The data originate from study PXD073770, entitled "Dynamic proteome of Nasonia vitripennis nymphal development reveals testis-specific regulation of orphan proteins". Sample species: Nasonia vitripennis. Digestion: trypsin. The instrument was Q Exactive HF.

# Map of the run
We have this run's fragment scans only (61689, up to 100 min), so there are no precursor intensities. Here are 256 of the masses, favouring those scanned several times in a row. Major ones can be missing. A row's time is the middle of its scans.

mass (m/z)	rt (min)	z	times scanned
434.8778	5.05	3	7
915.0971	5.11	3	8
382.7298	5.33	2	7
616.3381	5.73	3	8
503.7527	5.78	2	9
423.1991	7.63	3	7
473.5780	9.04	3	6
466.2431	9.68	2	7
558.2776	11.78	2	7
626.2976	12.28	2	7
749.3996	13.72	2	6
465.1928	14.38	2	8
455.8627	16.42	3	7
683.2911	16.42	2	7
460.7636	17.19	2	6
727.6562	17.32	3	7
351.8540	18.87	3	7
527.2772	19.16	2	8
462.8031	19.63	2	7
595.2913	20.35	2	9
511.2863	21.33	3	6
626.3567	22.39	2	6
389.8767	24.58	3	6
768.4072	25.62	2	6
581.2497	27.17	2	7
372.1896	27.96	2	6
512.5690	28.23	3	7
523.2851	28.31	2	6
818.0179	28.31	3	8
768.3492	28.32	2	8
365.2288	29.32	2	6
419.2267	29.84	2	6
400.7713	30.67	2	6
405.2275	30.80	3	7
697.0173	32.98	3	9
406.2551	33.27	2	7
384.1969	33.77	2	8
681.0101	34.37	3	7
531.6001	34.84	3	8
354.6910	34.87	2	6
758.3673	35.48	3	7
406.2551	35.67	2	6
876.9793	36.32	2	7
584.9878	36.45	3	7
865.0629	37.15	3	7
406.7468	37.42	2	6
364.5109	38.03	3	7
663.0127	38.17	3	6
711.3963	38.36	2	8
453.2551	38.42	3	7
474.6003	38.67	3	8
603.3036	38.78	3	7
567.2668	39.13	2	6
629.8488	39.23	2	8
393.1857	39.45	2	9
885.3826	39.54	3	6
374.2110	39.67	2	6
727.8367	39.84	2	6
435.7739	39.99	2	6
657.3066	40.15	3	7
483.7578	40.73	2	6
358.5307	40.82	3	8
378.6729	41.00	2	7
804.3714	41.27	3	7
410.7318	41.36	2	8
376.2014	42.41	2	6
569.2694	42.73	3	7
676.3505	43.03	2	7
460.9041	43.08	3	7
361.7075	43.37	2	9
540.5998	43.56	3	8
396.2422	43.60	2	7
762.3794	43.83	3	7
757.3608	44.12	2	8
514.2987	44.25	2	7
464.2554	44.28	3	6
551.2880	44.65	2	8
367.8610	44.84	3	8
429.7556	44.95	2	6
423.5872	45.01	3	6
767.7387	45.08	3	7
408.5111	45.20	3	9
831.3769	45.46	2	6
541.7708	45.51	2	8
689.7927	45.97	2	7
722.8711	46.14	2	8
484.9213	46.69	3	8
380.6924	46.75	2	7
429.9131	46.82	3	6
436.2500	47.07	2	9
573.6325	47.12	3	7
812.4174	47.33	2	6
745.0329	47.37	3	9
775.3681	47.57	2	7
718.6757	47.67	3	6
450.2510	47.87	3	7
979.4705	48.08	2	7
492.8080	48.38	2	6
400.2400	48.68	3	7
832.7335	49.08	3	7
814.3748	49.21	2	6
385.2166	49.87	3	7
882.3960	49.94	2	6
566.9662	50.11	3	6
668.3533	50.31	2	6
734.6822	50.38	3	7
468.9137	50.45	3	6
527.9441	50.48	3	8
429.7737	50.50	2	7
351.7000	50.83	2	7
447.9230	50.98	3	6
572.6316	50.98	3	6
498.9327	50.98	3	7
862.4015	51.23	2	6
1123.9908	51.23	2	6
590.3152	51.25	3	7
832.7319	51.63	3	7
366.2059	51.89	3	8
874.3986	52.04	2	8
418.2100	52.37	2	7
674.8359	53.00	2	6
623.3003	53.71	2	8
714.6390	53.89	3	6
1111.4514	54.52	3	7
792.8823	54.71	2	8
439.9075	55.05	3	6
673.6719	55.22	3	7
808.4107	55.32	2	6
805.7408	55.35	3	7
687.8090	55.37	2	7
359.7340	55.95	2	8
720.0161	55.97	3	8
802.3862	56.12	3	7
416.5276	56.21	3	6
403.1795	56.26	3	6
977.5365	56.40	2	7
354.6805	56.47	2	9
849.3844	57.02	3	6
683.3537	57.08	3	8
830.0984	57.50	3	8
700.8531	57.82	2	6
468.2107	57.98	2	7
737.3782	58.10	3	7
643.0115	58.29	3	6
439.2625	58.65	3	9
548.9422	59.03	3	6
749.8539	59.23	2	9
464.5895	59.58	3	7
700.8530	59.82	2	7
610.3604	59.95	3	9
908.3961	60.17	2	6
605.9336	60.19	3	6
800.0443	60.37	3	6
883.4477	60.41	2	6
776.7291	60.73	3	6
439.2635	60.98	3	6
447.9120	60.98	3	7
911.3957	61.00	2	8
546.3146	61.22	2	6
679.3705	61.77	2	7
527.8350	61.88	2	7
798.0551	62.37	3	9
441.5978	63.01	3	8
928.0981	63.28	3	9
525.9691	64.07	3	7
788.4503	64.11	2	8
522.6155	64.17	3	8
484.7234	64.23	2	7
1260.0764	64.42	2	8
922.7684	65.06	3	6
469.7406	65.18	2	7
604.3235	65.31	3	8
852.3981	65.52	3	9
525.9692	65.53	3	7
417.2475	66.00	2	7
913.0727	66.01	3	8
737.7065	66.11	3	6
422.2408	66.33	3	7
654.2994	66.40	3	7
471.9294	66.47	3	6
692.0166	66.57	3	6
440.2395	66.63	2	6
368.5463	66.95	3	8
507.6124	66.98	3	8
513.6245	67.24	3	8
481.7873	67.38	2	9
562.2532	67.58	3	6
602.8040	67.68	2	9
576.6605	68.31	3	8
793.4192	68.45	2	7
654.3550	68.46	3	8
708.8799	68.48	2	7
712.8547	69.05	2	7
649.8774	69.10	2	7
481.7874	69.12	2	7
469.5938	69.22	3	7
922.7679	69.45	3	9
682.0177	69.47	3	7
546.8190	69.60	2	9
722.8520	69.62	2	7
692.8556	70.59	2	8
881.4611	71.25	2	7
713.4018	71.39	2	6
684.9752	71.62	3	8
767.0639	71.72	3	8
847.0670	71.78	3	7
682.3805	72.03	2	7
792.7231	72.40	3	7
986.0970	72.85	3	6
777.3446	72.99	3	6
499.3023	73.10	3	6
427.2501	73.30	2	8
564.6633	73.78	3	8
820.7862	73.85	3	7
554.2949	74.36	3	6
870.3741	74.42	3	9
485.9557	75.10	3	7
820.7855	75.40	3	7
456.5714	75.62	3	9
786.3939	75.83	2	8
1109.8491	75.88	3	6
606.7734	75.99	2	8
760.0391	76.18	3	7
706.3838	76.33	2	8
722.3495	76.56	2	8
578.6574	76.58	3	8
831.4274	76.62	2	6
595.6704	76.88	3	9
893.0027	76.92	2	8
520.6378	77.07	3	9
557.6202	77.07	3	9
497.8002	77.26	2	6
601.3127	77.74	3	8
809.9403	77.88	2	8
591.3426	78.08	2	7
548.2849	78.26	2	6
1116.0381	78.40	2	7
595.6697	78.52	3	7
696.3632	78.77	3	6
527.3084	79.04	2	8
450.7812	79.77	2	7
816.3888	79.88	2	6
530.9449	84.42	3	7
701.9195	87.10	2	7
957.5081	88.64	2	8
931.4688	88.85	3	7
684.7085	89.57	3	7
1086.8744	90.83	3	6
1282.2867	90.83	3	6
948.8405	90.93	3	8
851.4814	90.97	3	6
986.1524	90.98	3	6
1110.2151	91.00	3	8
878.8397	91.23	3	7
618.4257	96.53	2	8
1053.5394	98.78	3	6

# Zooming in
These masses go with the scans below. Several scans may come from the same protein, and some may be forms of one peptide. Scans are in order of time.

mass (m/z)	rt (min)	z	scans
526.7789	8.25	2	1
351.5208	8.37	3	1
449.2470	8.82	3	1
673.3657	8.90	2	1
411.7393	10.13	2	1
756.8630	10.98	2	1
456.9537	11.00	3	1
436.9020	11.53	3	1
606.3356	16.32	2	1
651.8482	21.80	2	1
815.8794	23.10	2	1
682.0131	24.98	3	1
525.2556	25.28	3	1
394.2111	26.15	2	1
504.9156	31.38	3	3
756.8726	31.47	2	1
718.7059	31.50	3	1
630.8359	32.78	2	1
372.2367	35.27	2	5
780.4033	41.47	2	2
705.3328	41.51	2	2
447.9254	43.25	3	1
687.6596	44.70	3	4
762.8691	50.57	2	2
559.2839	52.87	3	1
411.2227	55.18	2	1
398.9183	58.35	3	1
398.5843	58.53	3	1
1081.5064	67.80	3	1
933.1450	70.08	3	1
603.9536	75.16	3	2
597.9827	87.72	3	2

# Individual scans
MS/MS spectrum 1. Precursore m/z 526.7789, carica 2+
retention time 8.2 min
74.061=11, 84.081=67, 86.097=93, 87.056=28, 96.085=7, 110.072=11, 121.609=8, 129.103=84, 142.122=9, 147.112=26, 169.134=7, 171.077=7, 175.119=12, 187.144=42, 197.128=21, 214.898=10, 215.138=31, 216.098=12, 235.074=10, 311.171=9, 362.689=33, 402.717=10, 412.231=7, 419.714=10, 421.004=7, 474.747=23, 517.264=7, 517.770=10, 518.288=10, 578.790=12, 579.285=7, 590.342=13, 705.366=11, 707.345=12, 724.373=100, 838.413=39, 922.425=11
Putative IDs:
* LTNPTNHQK (0.98)
Marked peaks:
m/z 74.061: immonium T
m/z 84.081: immonium K-NH3
m/z 86.097: immonium L/I
m/z 87.056: immonium N
m/z 110.072: immonium H
m/z 129.103: y_1-H2O
m/z 147.112: y_1
m/z 187.144: a_2
m/z 197.128: b_2-H2O
m/z 215.138: b_2
m/z 216.098: int(TN)
m/z 311.171: b_3-H2O
m/z 362.689: y_6^2
m/z 412.231: y_3
m/z 419.714: y_7^2
m/z 517.770: prec-H2O^2
m/z 707.345: y_6-NH3
m/z 724.373: y_6
m/z 838.413: y_7
m/z 922.425: y_8-NH3

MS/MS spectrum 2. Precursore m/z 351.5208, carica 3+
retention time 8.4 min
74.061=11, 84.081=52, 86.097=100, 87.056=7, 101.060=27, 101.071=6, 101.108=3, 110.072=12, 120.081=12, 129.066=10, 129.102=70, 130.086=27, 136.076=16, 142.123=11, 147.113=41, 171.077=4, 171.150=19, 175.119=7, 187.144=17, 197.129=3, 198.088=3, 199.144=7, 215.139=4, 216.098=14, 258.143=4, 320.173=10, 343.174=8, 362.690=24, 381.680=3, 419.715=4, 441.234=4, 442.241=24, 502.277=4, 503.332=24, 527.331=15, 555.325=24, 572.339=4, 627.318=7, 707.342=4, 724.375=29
Same neutral mass as scan 1, in a different charge state and at about the same time. Recurring here: that scan's b_2, y_1, y_6, y_6^2 and y_7^2.
Putative IDs:
* LTNPTNHQK (0.99)
Marked peaks:
m/z 74.061: y_1^2
m/z 84.081: immonium K-NH3
m/z 86.097: immonium L/I
m/z 87.056: immonium N
m/z 101.071: immonium Q
m/z 101.108: immonium K
m/z 110.072: immonium H
m/z 129.102: y_1-H2O
m/z 130.086: y_1-NH3
m/z 147.113: y_1
m/z 187.144: a_2
m/z 197.129: b_2-H2O
m/z 198.088: int(TN-H2O)
m/z 215.139: b_2
m/z 216.098: int(TN)
m/z 258.143: y_2-NH3
m/z 362.690: y_6^2
m/z 419.715: y_7^2
m/z 627.318: y_5
m/z 707.342: y_6-NH3
m/z 724.375: y_6

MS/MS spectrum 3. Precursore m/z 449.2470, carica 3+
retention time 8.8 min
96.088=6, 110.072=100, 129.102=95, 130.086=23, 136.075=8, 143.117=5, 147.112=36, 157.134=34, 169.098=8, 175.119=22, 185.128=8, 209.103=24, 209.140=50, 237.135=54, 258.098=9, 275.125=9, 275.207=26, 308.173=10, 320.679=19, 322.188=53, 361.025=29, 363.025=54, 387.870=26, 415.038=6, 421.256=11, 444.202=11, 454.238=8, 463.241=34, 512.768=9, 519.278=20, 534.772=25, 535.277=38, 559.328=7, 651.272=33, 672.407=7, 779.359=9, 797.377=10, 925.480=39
Putative IDs:
* LAHVPATHEDKK (0.99)
Marked peaks:
m/z 110.072: immonium H
m/z 129.102: y_1-H2O
m/z 130.086: y_1-NH3
m/z 147.112: y_1
m/z 157.134: a_2
m/z 169.098: int(PA)
m/z 185.128: b_2
m/z 209.103: int(AH)
m/z 209.140: int(HV-CO)
m/z 237.135: int(HV)
m/z 275.207: y_2
m/z 308.173: int(AHV)
m/z 322.188: b_3
m/z 387.870: y_10^3
m/z 421.256: b_4
m/z 454.238: y_8-H2O^2
m/z 463.241: y_8^2
m/z 512.768: y_9^2
m/z 519.278: y_4
m/z 651.272: int(PATHED)
m/z 925.480: y_8

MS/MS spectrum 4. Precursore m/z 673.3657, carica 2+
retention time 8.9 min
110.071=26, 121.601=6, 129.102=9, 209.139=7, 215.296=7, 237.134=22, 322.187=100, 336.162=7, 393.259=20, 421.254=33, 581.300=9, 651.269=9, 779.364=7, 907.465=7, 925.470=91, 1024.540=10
The same neutral mass as scan 3, in a different charge state and at about the same time. Shared peaks include that scan's b_3, b_4 and y_8.
Putative IDs:
* LAHVPATHEDKK (0.90)
Marked peaks:
m/z 110.071: immonium H
m/z 129.102: y_1-H2O
m/z 209.139: int(HV-CO)
m/z 237.134: int(HV)
m/z 322.187: b_3
m/z 393.259: a_4
m/z 421.254: b_4
m/z 581.300: y_10^2
m/z 651.269: int(PATHED)
m/z 907.465: y_8-H2O
m/z 925.470: y_8
m/z 1024.540: y_9

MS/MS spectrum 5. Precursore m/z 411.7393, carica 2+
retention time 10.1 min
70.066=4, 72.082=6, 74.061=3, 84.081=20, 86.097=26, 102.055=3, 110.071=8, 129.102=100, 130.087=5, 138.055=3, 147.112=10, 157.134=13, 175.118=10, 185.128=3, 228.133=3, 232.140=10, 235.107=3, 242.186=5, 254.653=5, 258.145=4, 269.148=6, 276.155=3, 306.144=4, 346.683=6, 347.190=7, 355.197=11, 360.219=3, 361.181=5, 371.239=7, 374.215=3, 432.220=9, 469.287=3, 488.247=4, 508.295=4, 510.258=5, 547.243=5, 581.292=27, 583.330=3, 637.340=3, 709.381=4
Putative IDs:
* KLAFSEK (0.65)
* LKAFSEK (0.05)
These differ by one swap of neighbours.
Marked peaks, taking the likeliest candidate:
m/z 84.081: immonium K-NH3
m/z 86.097: immonium L/I
m/z 102.055: immonium E
m/z 129.102: y_1-H2O
m/z 130.087: y_1-NH3
m/z 147.112: y_1
m/z 242.186: b_2
m/z 258.145: y_2-H2O
m/z 276.155: y_2
m/z 306.144: int(AFS)
m/z 510.258: y_4
m/z 581.292: y_5
Probable co-eluting peptide: VRVNNTDAEGR (3+), giving y_1 175.118, y_2 232.140, y_3 361.181, y_4 432.220, b_4 469.287, y_5 547.243, b_5 583.330

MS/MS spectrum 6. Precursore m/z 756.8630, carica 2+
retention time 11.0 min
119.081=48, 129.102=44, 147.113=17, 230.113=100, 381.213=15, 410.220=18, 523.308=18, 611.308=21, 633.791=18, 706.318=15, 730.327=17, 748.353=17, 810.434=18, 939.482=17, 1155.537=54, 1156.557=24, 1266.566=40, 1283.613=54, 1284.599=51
Putative IDs:
* TQQSEEAKTEYAK (0.99)
Marked peaks:
m/z 129.102: y_1-H2O
m/z 147.113: y_1
m/z 230.113: b_2
m/z 381.213: y_3
m/z 611.308: y_5
m/z 633.791: y_11-NH3^2
m/z 748.353: prec-NH3^2
m/z 810.434: y_7
m/z 939.482: y_8
m/z 1283.613: y_11

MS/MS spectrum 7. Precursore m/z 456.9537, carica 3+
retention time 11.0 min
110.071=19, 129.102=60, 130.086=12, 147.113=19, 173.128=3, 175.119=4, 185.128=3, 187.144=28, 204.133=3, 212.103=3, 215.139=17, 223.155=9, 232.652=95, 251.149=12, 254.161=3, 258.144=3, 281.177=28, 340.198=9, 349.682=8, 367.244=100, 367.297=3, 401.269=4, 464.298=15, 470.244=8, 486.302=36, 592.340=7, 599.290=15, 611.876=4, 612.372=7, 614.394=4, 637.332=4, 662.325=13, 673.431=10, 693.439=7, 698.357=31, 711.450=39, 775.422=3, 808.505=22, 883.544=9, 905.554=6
Putative IDs:
* RPLPPPPKPNKK (0.99)
Marked peaks:
m/z 129.102: y_1-H2O
m/z 130.086: y_1-NH3
m/z 147.113: y_1
m/z 175.119: b_3-H2O^2
m/z 212.103: int(PN)
m/z 232.652: b_4^2
m/z 254.161: b_2
m/z 281.177: b_5^2
m/z 340.198: int(KPN)
m/z 367.244: b_3
m/z 464.298: b_4
m/z 486.302: y_4
m/z 611.876: b_11^2
m/z 614.394: y_5
m/z 711.450: y_6
m/z 808.505: y_7
m/z 883.544: b_8
m/z 905.554: y_8

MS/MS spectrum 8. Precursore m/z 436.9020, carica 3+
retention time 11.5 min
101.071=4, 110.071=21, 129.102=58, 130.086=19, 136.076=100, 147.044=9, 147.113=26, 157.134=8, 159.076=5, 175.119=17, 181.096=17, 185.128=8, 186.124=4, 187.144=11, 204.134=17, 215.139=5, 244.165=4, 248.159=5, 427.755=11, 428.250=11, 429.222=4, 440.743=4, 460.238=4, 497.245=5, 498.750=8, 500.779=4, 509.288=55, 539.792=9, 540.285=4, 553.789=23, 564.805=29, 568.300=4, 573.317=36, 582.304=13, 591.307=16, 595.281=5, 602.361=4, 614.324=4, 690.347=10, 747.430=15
Putative IDs:
* YQNRPPHQIR (0.90)
Marked peaks:
m/z 101.071: immonium Q
m/z 110.071: immonium H
m/z 136.076: immonium Y
m/z 175.119: y_1
m/z 500.779: y_8-NH3^2
m/z 509.288: y_8^2
m/z 564.805: y_9-NH3^2
m/z 573.317: y_9^2
m/z 747.430: y_6

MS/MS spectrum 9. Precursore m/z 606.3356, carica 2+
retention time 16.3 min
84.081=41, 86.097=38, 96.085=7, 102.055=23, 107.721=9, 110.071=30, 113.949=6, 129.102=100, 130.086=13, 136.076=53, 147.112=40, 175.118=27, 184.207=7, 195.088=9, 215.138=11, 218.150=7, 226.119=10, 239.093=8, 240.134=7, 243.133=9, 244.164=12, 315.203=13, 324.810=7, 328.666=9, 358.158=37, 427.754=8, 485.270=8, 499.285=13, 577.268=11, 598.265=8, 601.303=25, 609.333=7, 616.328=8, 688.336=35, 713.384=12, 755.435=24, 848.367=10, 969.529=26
Putative IDs:
* LEDVKQPSPAK (0.99)
Marked peaks:
m/z 84.081: immonium K-NH3
m/z 86.097: immonium L/I
m/z 102.055: immonium E
m/z 129.102: y_1-H2O
m/z 130.086: y_1-NH3
m/z 147.112: y_1
m/z 215.138: a_2
m/z 218.150: y_2
m/z 243.133: b_2
m/z 315.203: y_3
m/z 358.158: b_3
m/z 427.754: y_8^2
m/z 485.270: y_9^2
m/z 499.285: y_5
m/z 609.333: y_6-H2O
m/z 713.384: b_6
m/z 755.435: y_7
m/z 969.529: y_9

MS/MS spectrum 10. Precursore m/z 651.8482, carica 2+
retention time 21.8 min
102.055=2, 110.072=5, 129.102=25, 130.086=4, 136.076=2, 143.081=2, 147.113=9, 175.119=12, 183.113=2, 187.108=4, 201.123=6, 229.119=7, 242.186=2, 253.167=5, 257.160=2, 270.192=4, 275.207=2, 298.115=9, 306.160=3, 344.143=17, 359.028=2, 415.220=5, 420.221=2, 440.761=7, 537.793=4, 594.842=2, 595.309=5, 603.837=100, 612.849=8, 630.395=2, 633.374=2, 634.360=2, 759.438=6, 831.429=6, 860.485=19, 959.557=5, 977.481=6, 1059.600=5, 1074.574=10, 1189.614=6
Putative IDs:
* IDDVTEQNLKK (0.99)
Marked peaks:
m/z 102.055: immonium E
m/z 129.102: y_1-H2O
m/z 130.086: y_1-NH3
m/z 147.113: y_1
m/z 201.123: a_2
m/z 229.119: b_2
m/z 275.207: y_2
m/z 344.143: b_3
m/z 537.793: y_9^2
m/z 595.309: y_10^2
m/z 630.395: y_5
m/z 759.438: y_6
m/z 860.485: y_7
m/z 959.557: y_8
m/z 1074.574: y_9
m/z 1189.614: y_10

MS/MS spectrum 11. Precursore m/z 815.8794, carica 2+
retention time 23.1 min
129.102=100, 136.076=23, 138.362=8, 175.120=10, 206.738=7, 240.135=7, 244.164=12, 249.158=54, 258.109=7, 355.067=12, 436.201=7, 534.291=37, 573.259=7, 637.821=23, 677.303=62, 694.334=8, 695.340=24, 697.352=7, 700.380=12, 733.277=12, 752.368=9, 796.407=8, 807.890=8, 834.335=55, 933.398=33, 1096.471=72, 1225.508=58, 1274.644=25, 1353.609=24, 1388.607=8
Putative IDs: no reliable match

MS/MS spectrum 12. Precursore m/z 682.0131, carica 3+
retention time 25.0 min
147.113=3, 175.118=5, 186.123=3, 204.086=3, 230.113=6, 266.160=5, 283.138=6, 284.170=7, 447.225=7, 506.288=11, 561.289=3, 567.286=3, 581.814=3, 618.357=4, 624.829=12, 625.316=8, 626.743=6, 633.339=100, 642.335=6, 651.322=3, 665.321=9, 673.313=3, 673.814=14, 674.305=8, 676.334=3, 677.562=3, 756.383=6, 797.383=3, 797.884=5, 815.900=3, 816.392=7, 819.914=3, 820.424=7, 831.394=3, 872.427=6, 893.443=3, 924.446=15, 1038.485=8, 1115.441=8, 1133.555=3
Putative IDs:
* DGKIENVHLNPDTNNVHK (0.99)
Marked peaks:
m/z 147.113: y_1
m/z 266.160: y_2-H2O
m/z 283.138: b_3-H2O
m/z 284.170: y_2
m/z 447.225: b_8^2
m/z 567.286: y_10-H2O^2
m/z 676.334: prec-NH3^3
m/z 756.383: b_7
m/z 815.900: y_14^2
m/z 831.394: b_15^2
m/z 872.427: y_15^2
m/z 893.443: b_8
m/z 924.446: y_8
m/z 1038.485: y_9
m/z 1133.555: y_10-H2O

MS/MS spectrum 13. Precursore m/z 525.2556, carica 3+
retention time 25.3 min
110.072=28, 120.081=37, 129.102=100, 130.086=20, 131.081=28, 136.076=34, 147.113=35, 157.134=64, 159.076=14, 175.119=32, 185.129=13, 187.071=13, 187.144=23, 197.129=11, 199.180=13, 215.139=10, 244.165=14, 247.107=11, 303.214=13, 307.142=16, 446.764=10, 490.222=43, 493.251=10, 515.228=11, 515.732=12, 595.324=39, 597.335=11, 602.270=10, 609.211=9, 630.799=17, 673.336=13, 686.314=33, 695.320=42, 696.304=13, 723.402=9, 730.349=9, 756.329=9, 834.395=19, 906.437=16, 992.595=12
Putative IDs:
* SAVIHC(cam)PSSNTC(cam)LK (0.90)
Marked peaks:
m/z 110.072: immonium H
m/z 129.102: y_1-H2O
m/z 130.086: y_1-NH3
m/z 131.081: a_2
m/z 147.113: y_1
m/z 159.076: b_2
m/z 602.270: y_10^2
m/z 834.395: b_8-H2O
m/z 906.437: y_8

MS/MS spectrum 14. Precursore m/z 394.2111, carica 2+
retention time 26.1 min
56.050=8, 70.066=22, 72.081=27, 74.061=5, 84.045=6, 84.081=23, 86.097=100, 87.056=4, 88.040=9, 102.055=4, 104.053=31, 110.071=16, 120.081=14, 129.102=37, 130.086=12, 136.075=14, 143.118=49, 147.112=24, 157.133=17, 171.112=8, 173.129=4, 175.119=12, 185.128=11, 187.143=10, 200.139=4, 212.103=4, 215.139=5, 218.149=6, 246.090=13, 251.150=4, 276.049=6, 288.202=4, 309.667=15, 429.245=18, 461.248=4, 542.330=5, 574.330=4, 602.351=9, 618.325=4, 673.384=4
Putative IDs:
* MNLPNAK (0.99)
Marked peaks:
m/z 70.066: immonium P
m/z 84.081: immonium K-NH3
m/z 86.097: immonium L/I
m/z 87.056: immonium N
m/z 104.053: immonium M
m/z 129.102: y_1-H2O
m/z 130.086: y_1-NH3
m/z 147.112: y_1
m/z 200.139: y_2-H2O
m/z 212.103: int(PN)
m/z 218.149: y_2
m/z 246.090: b_2
m/z 429.245: y_4
m/z 542.330: y_5

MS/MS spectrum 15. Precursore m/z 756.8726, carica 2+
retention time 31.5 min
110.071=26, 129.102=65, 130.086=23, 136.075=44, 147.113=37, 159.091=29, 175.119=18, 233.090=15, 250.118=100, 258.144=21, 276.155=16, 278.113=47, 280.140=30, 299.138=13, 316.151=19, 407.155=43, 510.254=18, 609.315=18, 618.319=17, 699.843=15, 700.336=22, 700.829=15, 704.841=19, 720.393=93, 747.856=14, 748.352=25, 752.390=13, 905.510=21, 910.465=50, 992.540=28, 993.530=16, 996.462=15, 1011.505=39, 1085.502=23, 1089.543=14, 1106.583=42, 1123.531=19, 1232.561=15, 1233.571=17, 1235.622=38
Putative IDs:
* NYENSGKPLSFEK (0.99)
Marked peaks:
m/z 129.102: y_1-H2O
m/z 130.086: y_1-NH3
m/z 136.075: immonium Y
m/z 147.113: y_1
m/z 250.118: a_2
m/z 258.144: y_2-H2O
m/z 276.155: y_2
m/z 278.113: b_2
m/z 407.155: b_3
m/z 510.254: y_4
m/z 609.315: y_11-H2O^2
m/z 618.319: y_11^2
m/z 699.843: y_12^2
m/z 720.393: y_6
m/z 747.856: prec-H2O^2
m/z 748.352: prec-NH3^2
m/z 905.510: y_8
m/z 992.540: y_9
m/z 1106.583: y_10
m/z 1235.622: y_11

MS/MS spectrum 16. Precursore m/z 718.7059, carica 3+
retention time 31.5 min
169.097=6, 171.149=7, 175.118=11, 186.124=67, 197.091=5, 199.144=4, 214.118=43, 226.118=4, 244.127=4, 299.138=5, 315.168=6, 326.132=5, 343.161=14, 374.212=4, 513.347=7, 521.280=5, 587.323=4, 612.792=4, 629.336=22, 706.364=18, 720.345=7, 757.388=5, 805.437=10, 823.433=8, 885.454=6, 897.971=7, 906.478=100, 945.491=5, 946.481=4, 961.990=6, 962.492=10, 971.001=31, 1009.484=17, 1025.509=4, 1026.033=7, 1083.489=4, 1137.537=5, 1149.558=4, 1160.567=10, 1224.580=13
Putative IDs:
* NVEPATRPYLQQQPTQQR (0.90)
Marked peaks:
m/z 169.097: int(PA)
m/z 175.118: y_1
m/z 186.124: a_2
m/z 197.091: b_2-NH3
m/z 214.118: b_2
m/z 226.118: int(QP)
m/z 315.168: y_5^2
m/z 326.132: b_3-NH3
m/z 343.161: b_3
m/z 629.336: y_5
m/z 757.388: y_6
m/z 885.454: y_7
m/z 897.971: y_15-NH3^2
m/z 906.478: y_15^2
m/z 961.990: y_16-H2O^2
m/z 962.492: y_16-NH3^2
m/z 971.001: y_16^2
Probable co-eluting peptide: NVSQGM(ox)VGQFQAR (2+), giving y_3 374.212, y_4 521.280, y_6 706.364, y_9 1009.484, y_11 1224.580

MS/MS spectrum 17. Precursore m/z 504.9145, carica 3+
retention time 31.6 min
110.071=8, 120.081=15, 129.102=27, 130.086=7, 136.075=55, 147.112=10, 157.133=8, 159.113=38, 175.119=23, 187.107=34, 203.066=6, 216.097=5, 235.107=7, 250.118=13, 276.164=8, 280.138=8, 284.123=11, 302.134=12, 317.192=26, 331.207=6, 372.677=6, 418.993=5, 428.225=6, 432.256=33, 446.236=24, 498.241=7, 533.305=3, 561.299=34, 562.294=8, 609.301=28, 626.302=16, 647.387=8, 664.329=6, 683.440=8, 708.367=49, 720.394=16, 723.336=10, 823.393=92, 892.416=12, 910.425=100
Putative IDs:
* NYENSGKPLSFEK (0.60)
Marked peaks:
m/z 120.081: immonium F
m/z 129.102: y_1-H2O
m/z 130.086: y_1-NH3
m/z 136.075: immonium Y
m/z 147.112: y_1
m/z 250.118: a_2
m/z 609.301: y_11-H2O^2
m/z 720.394: y_6

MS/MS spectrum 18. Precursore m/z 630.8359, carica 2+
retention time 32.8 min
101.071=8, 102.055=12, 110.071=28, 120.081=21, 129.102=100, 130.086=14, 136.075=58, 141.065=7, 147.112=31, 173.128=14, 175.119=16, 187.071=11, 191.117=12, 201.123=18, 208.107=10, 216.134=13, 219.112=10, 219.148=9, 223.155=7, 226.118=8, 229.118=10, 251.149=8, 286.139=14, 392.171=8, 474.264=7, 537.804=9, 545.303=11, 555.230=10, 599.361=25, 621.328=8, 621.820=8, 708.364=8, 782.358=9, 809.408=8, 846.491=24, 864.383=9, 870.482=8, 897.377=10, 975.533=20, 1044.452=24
Putative IDs:
* ADVETDEKLLK (0.90)
Marked peaks:
m/z 102.055: immonium E
m/z 129.102: y_1-H2O
m/z 130.086: y_1-NH3
m/z 147.112: y_1
m/z 187.071: b_2
m/z 286.139: b_3
m/z 537.804: y_9^2
m/z 846.491: y_7
m/z 975.533: y_8

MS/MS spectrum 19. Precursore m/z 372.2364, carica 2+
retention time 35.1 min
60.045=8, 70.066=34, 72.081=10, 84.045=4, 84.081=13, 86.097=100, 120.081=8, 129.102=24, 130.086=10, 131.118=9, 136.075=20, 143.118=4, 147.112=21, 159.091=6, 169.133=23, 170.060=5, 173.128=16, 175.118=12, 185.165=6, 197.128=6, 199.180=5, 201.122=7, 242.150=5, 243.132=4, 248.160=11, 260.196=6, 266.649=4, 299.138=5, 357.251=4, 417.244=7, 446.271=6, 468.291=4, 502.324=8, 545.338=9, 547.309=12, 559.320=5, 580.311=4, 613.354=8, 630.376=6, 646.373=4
Putative IDs:
* LGAELIK (0.60)
* LGAEILK (0.05)
The sequence fits with Ile and with Leu.
Marked peaks, taking the likeliest candidate:
m/z 84.045: immonium E-H2O
m/z 84.081: immonium K-NH3
m/z 86.097: immonium L/I
m/z 129.102: y_1-H2O
m/z 130.086: y_1-NH3
m/z 143.118: a_2
m/z 147.112: y_1
m/z 242.150: b_3
m/z 260.196: y_2
m/z 502.324: y_4
m/z 613.354: y_6-NH3
m/z 630.376: y_6

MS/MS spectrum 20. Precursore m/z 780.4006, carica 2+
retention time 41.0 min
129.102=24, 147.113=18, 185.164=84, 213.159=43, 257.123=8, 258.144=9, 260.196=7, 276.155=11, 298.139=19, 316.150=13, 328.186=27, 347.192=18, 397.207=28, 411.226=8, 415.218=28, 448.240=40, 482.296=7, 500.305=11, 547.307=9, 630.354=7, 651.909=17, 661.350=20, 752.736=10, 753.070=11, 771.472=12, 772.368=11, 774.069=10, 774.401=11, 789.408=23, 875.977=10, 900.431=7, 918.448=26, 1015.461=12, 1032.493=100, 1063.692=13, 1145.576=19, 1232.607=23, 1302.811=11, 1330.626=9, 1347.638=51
Putative IDs:
* VLDSINEQNVTAEK (0.99)
Marked peaks:
m/z 129.102: y_1-H2O
m/z 147.113: y_1
m/z 185.164: a_2
m/z 213.159: b_2
m/z 258.144: y_2-H2O
m/z 276.155: y_2
m/z 298.139: int(LDS-H2O)
m/z 316.150: int(LDS)
m/z 328.186: b_3
m/z 347.192: y_3
m/z 397.207: b_4-H2O
m/z 415.218: b_4
m/z 448.240: y_4
m/z 547.307: y_5
m/z 661.350: y_6
m/z 789.408: y_7
m/z 918.448: y_8
m/z 1015.461: y_9-NH3
m/z 1032.493: y_9
m/z 1145.576: y_10
m/z 1232.607: y_11
m/z 1347.638: y_12

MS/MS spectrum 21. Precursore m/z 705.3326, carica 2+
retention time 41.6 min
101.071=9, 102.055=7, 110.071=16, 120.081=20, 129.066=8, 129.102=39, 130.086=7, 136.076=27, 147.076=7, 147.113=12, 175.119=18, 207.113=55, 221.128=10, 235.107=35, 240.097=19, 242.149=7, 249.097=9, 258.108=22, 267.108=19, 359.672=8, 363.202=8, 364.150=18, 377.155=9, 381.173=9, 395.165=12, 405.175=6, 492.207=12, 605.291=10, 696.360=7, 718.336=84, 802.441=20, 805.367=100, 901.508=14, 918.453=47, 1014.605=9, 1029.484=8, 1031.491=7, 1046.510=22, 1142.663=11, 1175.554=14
Putative IDs:
* SFEQLSPEESTR (0.99)
Marked peaks:
m/z 101.071: immonium Q
m/z 102.055: immonium E
m/z 120.081: immonium F
m/z 175.119: y_1
m/z 207.113: a_2
m/z 235.107: b_2
m/z 240.097: int(EQ-H2O)
m/z 242.149: int(QL)
m/z 258.108: int(EQ)
m/z 359.672: y_6^2
m/z 363.202: y_3
m/z 364.150: b_3
m/z 405.175: int(FEQ)
m/z 492.207: b_4
m/z 605.291: b_5
m/z 718.336: y_6
m/z 805.367: y_7
m/z 918.453: y_8
m/z 1029.484: y_9-NH3
m/z 1046.510: y_9
m/z 1175.554: y_10

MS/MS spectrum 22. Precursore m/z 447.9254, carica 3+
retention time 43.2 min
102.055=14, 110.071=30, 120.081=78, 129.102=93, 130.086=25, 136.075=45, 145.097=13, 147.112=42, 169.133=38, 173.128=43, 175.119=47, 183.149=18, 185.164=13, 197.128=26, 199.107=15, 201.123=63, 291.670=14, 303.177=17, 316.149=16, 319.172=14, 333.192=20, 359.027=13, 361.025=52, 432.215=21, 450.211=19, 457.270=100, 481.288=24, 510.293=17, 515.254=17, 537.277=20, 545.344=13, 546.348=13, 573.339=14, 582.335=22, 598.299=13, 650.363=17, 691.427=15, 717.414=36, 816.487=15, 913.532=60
Putative IDs:
* LSDIPVAEKLEK (0.99)
Marked peaks:
m/z 102.055: immonium E
m/z 129.102: y_1-H2O
m/z 130.086: y_1-NH3
m/z 147.112: y_1
m/z 173.128: a_2
m/z 201.123: b_2
m/z 316.149: b_3
m/z 457.270: y_8^2
m/z 717.414: y_6
m/z 816.487: y_7
m/z 913.532: y_8
Probable co-eluting peptide: RPAGVPLIYQAR (3+), giving y_1 175.119, b_5 481.288, y_4 537.277, y_5 650.363, b_7 691.427

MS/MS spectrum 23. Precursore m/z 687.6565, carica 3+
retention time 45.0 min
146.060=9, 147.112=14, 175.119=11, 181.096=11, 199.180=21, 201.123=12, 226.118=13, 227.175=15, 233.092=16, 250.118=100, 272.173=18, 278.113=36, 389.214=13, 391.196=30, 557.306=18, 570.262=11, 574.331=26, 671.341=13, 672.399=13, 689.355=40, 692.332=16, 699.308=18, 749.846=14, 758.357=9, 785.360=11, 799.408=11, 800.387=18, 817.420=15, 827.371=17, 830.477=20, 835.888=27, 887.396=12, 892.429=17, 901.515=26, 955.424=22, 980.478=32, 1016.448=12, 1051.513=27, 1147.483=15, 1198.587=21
Putative IDs: none found

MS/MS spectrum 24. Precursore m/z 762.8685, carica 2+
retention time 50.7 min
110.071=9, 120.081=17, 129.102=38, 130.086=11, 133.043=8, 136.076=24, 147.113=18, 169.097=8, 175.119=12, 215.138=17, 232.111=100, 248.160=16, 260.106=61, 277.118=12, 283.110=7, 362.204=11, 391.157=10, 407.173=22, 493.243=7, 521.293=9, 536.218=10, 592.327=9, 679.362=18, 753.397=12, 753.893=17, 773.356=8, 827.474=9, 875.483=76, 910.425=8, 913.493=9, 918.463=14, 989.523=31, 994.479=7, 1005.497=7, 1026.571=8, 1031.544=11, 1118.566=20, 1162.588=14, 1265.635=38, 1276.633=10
Putative IDs:
* C(cam)VFENPVSATTATK (0.99)
Marked peaks:
m/z 120.081: immonium F
m/z 129.102: y_1-H2O
m/z 130.086: y_1-NH3
m/z 133.043: a_1
m/z 147.113: y_1
m/z 232.111: a_2
m/z 248.160: y_2
m/z 260.106: b_2
m/z 277.118: int(FE)
m/z 391.157: int(FEN)
m/z 407.173: b_3
m/z 521.293: y_5
m/z 536.218: b_4
m/z 592.327: y_6
m/z 679.362: y_7
m/z 875.483: y_9
m/z 989.523: y_10
m/z 1118.566: y_11
m/z 1265.635: y_12

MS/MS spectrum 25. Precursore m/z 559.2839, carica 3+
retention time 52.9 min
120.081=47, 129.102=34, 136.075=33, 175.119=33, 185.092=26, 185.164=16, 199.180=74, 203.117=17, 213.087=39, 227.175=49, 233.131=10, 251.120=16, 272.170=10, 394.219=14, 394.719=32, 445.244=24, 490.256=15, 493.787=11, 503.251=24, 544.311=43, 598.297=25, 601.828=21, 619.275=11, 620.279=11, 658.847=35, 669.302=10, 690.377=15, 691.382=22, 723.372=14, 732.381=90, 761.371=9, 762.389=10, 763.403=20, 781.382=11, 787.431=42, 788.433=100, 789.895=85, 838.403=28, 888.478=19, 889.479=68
Putative IDs:
* PDFNDTALETQLRR (0.99)
Marked peaks:
m/z 120.081: immonium F
m/z 175.119: y_1
m/z 185.092: a_2
m/z 213.087: b_2
m/z 493.787: y_8^2
m/z 544.311: y_9^2
m/z 601.828: y_10^2
m/z 658.847: y_11^2
m/z 723.372: y_12-H2O^2
m/z 732.381: y_12^2
m/z 781.382: y_13-NH3^2
m/z 789.895: y_13^2

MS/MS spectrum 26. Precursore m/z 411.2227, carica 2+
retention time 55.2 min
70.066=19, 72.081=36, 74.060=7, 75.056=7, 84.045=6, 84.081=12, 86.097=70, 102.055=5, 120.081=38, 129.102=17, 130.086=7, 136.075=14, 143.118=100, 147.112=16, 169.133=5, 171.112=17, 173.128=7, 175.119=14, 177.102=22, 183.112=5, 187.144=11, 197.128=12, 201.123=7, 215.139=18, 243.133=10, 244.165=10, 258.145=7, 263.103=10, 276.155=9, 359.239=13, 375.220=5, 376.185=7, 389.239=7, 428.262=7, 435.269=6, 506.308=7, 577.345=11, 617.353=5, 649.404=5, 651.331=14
Putative IDs:
* GIDFLEK (0.98)
Marked peaks:
m/z 84.045: immonium E-H2O
m/z 84.081: immonium K-NH3
m/z 86.097: immonium L/I
m/z 102.055: immonium E
m/z 120.081: immonium F
m/z 129.102: y_1-H2O
m/z 130.086: y_1-NH3
m/z 143.118: a_2
m/z 147.112: y_1
m/z 171.112: b_2
m/z 215.139: int(LE-CO)
m/z 243.133: int(LE)
m/z 258.145: a_3
m/z 263.103: int(DF)
m/z 276.155: y_2
m/z 376.185: int(IDF)
m/z 389.239: y_3
m/z 651.331: y_5

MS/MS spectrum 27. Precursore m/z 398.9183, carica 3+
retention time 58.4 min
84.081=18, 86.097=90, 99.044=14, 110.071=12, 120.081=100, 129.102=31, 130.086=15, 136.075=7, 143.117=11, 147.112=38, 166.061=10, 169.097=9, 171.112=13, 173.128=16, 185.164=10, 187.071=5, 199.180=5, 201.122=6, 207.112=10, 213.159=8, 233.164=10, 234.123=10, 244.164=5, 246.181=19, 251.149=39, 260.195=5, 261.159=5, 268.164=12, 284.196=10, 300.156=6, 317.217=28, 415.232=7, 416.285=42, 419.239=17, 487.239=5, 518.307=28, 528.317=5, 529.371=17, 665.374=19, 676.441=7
Putative IDs:
* IHPAVFLVAVK isolated at M+1 (0.99)
Marked peaks:
m/z 84.081: immonium K-NH3
m/z 86.097: immonium L/I
m/z 110.071: immonium H
m/z 120.081: immonium F
m/z 129.102: y_1-H2O
m/z 130.086: y_1-NH3
m/z 143.117: int(AV-CO)
m/z 147.112: y_1
m/z 169.097: int(PA)
m/z 171.112: int(AV)
m/z 185.164: int(LV-CO)
m/z 213.159: int(LV)
m/z 233.164: int(FL-CO)
m/z 246.181: y_2
m/z 251.149: b_2
m/z 261.159: int(FL)
m/z 268.164: int(PAV)
m/z 284.196: int(LVA)
m/z 317.217: y_3
m/z 415.232: int(PAVF)
m/z 416.285: y_4
m/z 419.239: b_4
m/z 518.307: b_5
m/z 528.317: int(PAVFL)
m/z 529.371: y_5
m/z 665.374: b_6
m/z 676.441: y_6

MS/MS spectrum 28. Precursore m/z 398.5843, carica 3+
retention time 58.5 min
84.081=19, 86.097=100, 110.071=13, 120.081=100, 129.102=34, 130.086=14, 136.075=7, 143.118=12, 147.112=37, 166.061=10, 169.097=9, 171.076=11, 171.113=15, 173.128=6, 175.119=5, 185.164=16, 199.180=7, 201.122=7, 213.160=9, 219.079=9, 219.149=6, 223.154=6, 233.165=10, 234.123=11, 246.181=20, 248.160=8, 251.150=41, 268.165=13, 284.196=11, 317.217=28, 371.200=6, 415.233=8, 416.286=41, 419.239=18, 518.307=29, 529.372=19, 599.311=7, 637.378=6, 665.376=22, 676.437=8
Putative IDs:
* IHPAVFLVAVK (0.99)
Marked peaks:
m/z 84.081: immonium K-NH3
m/z 86.097: immonium L/I
m/z 110.071: immonium H
m/z 120.081: immonium F
m/z 129.102: y_1-H2O
m/z 130.086: y_1-NH3
m/z 143.118: int(AV-CO)
m/z 147.112: y_1
m/z 169.097: int(PA)
m/z 171.113: int(AV)
m/z 185.164: int(LV-CO)
m/z 213.160: int(LV)
m/z 223.154: a_2
m/z 246.181: y_2
m/z 251.150: b_2
m/z 268.165: int(PAV)
m/z 284.196: int(LVA)
m/z 317.217: y_3
m/z 415.233: int(PAVF)
m/z 416.286: y_4
m/z 419.239: b_4
m/z 518.307: b_5
m/z 529.372: y_5
m/z 637.378: a_6
m/z 665.376: b_6
m/z 676.437: y_6

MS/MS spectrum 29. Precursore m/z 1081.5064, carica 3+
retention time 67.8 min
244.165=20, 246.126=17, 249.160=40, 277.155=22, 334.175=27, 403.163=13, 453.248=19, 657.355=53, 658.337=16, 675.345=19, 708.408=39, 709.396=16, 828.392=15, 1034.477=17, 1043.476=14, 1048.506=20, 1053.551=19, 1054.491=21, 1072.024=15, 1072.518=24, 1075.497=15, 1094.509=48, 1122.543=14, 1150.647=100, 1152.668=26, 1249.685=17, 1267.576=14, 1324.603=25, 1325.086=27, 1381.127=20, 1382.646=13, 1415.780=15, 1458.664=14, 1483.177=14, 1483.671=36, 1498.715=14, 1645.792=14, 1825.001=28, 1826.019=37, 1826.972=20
Putative IDs:
* IYGFLDETDPEKIDKQDENYSYATMQK isolated at M+1 (0.60)
Marked peaks:
m/z 249.160: a_2
m/z 277.155: b_2
m/z 334.175: b_3
m/z 828.392: y_7
m/z 1043.476: y_26^3
m/z 1054.491: b_9
m/z 1075.497: prec-NH3^3
m/z 1094.509: y_18^2
m/z 1324.603: y_22^2
m/z 1381.127: y_23^2
m/z 1483.177: y_25^2
m/z 1483.671: y_25^2 13C

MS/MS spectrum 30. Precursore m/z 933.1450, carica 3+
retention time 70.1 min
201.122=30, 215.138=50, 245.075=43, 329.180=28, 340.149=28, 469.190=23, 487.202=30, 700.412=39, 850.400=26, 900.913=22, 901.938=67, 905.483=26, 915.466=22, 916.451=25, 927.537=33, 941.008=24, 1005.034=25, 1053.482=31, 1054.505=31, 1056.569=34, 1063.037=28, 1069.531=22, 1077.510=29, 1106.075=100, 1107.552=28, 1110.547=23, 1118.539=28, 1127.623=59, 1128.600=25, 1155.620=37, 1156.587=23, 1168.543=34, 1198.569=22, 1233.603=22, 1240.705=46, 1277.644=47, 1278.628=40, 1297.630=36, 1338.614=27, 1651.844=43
Putative IDs:
* ELDEVSDQAGQREVIAENLQANVLR isolated at M+1 (0.90)
Marked peaks:
m/z 215.138: a_2
m/z 245.075: int(DE)
m/z 340.149: b_3-H2O
m/z 469.190: b_4-H2O
m/z 487.202: b_4
m/z 700.412: y_6
m/z 905.483: y_16^2
m/z 927.537: y_8
m/z 941.008: y_17^2
m/z 1005.034: y_18^2
m/z 1056.569: y_9
m/z 1106.075: y_20^2
m/z 1127.623: y_10
m/z 1155.620: y_21^2
m/z 1240.705: y_11
m/z 1277.644: y_23^2

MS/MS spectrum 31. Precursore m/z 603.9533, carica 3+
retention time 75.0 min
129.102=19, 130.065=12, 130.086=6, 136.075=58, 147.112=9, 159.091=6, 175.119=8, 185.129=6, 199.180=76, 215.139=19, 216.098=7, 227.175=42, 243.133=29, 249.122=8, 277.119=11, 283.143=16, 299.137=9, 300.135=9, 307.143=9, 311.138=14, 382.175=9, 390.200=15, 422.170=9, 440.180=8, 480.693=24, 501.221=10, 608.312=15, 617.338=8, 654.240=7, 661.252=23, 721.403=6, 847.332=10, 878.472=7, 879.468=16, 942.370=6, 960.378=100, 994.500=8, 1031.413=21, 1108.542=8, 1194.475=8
Putative IDs: none found

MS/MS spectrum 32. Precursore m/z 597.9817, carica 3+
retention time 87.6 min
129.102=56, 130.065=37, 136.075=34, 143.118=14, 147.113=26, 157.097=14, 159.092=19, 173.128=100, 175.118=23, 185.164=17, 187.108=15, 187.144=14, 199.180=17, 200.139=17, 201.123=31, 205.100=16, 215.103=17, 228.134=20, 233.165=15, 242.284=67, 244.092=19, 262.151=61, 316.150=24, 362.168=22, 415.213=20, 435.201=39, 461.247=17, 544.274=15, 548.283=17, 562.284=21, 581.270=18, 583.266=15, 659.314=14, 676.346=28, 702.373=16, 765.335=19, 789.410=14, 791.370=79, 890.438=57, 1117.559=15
Putative IDs:
* SIDVFINIVDQIC(cam)QK (0.99)
Marked peaks:
m/z 129.102: y_1-H2O
m/z 147.113: y_1
m/z 173.128: a_2
m/z 187.108: int(DV-CO)
m/z 200.139: int(IN-CO)
m/z 201.123: b_2
m/z 215.103: int(DV)
m/z 228.134: int(IN)
m/z 244.092: int(DQ)
m/z 316.150: b_3
m/z 362.168: int(DVF)
m/z 415.213: b_4
m/z 435.201: y_3
m/z 544.274: b_5-H2O
m/z 548.283: y_4
m/z 562.284: b_5
m/z 659.314: y_5-NH3
m/z 676.346: y_5
m/z 789.410: b_7
m/z 791.370: y_6
m/z 890.438: y_7
m/z 1117.559: y_9

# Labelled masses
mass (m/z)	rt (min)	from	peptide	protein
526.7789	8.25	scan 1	LTNPTNHQK	MSP domain-containing protein (A0A7M7G1Q1)
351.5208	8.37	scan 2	LTNPTNHQK	MSP domain-containing protein (A0A7M7G1Q1)
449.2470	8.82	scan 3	LAHVPATHEDKK	TROVE domain-containing protein (A0A7M7G5R2)
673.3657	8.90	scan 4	LAHVPATHEDKK	TROVE domain-containing protein (A0A7M7G5R2)
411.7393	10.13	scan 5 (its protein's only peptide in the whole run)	KLAFSEK (uncertain)	Endonuclease-reverse transcriptase (A0A7M7Q0W2), if the peptide is right (rests on one peptide)
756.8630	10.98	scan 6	TQQSEEAKTEYAK	Formin-binding protein 1-like (A0A7M7T6V5)
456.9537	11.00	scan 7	RPLPPPPKPNKK	TROVE domain-containing protein (A0A7M7G5R2)
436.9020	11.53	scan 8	YQNRPPHQIR	Nuclear receptor-binding protein homolog (A0A7M7GC41)
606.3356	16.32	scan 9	LEDVKQPSPAK	Nuclear receptor-binding protein homolog (A0A7M7GC41)
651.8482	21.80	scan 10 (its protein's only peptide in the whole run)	IDDVTEQNLKK	Uncharacterized protein (A0A7M7G375) (rests on one peptide)
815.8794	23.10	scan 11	no label	-
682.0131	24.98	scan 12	DGKIENVHLNPDTNNVHK	Guanine deaminase (A0A7M7LRT1)
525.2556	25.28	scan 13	SAVIHC(cam)PSSNTC(cam)LK	Guanine deaminase (A0A7M7LRT1)
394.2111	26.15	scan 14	MNLPNAK	TROVE domain-containing protein (A0A7M7G5R2)
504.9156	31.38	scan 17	NYENSGKPLSFEK (uncertain)	TROVE domain-containing protein (A0A7M7G5R2), if the peptide is right
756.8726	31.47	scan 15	NYENSGKPLSFEK	TROVE domain-containing protein (A0A7M7G5R2)
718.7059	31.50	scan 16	NVEPATRPYLQQQPTQQR	Nuclear receptor-binding protein homolog (A0A7M7GC41)
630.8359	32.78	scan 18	ADVETDEKLLK	MSP domain-containing protein (A0A7M7G1Q1)
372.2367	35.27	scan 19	LGAELIK (uncertain)	Formin-binding protein 1-like (A0A7M7T6V5), if the peptide is right
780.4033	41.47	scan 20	VLDSINEQNVTAEK	TROVE domain-containing protein (A0A7M7G5R2)
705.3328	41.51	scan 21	SFEQLSPEESTR	Reticulocalbin-3 (A0A7M7LMU0)
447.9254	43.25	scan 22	LSDIPVAEKLEK	Nuclear receptor-binding protein homolog (A0A7M7GC41)
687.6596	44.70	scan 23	no label	-
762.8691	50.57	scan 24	C(cam)VFENPVSATTATK	MSP domain-containing protein (A0A7M7G1Q1)
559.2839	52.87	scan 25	PDFNDTALETQLRR	TROVE domain-containing protein (A0A7M7G5R2)
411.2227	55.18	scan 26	GIDFLEK	Formin-binding protein 1-like (A0A7M7T6V5)
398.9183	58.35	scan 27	IHPAVFLVAVK isolated at M+1	TROVE domain-containing protein (A0A7M7G5R2)
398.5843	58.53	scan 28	IHPAVFLVAVK	TROVE domain-containing protein (A0A7M7G5R2)
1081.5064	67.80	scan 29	IYGFLDETDPEKIDKQDENYSYATMQK isolated at M+1 (uncertain)	Reticulocalbin-3 (A0A7M7LMU0), if the peptide is right
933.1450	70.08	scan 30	ELDEVSDQAGQREVIAENLQANVLR isolated at M+1	Formin-binding protein 1-like (A0A7M7T6V5)
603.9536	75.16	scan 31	no label	-
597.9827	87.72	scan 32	SIDVFINIVDQIC(cam)QK	TROVE domain-containing protein (A0A7M7G5R2)

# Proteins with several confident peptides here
- Scans 1, 2, 18 and 24: 3 peptides of MSP domain-containing protein (100114006, A0A7M7G1Q1). These scans cover residues 34-42, 126-139 and 171-181 of its 260 residues.
- Scans 3, 4, 7, 14, 15, 20, 25, 27, 28 and 32: 8 peptides of TROVE domain-containing protein (100120795, A0A7M7G5R2). These scans cover residues 20-33, 191-202, 313-350, 359-370, 485-499 and 514-520 of its 563 residues. Scan 17 may belong here too.
- Scans 6, 26 and 30: 3 peptides of Formin-binding protein 1-like (A0A7M7T6V5). These scans cover residues 21-27, 74-98 and 178-190 of its 608 residues. Scan 19 may belong here too.
- Scans 8, 9, 16 and 22: 4 peptides of Nuclear receptor-binding protein homolog (A0A7M7GC41). These scans cover residues 373-394 and 555-583 of its 601 residues.
- Scans 12 and 13: 2 peptides of Guanine deaminase (100122760, A0A7M7LRT1). These scans cover residues 31-48 and 282-295 of its 430 residues.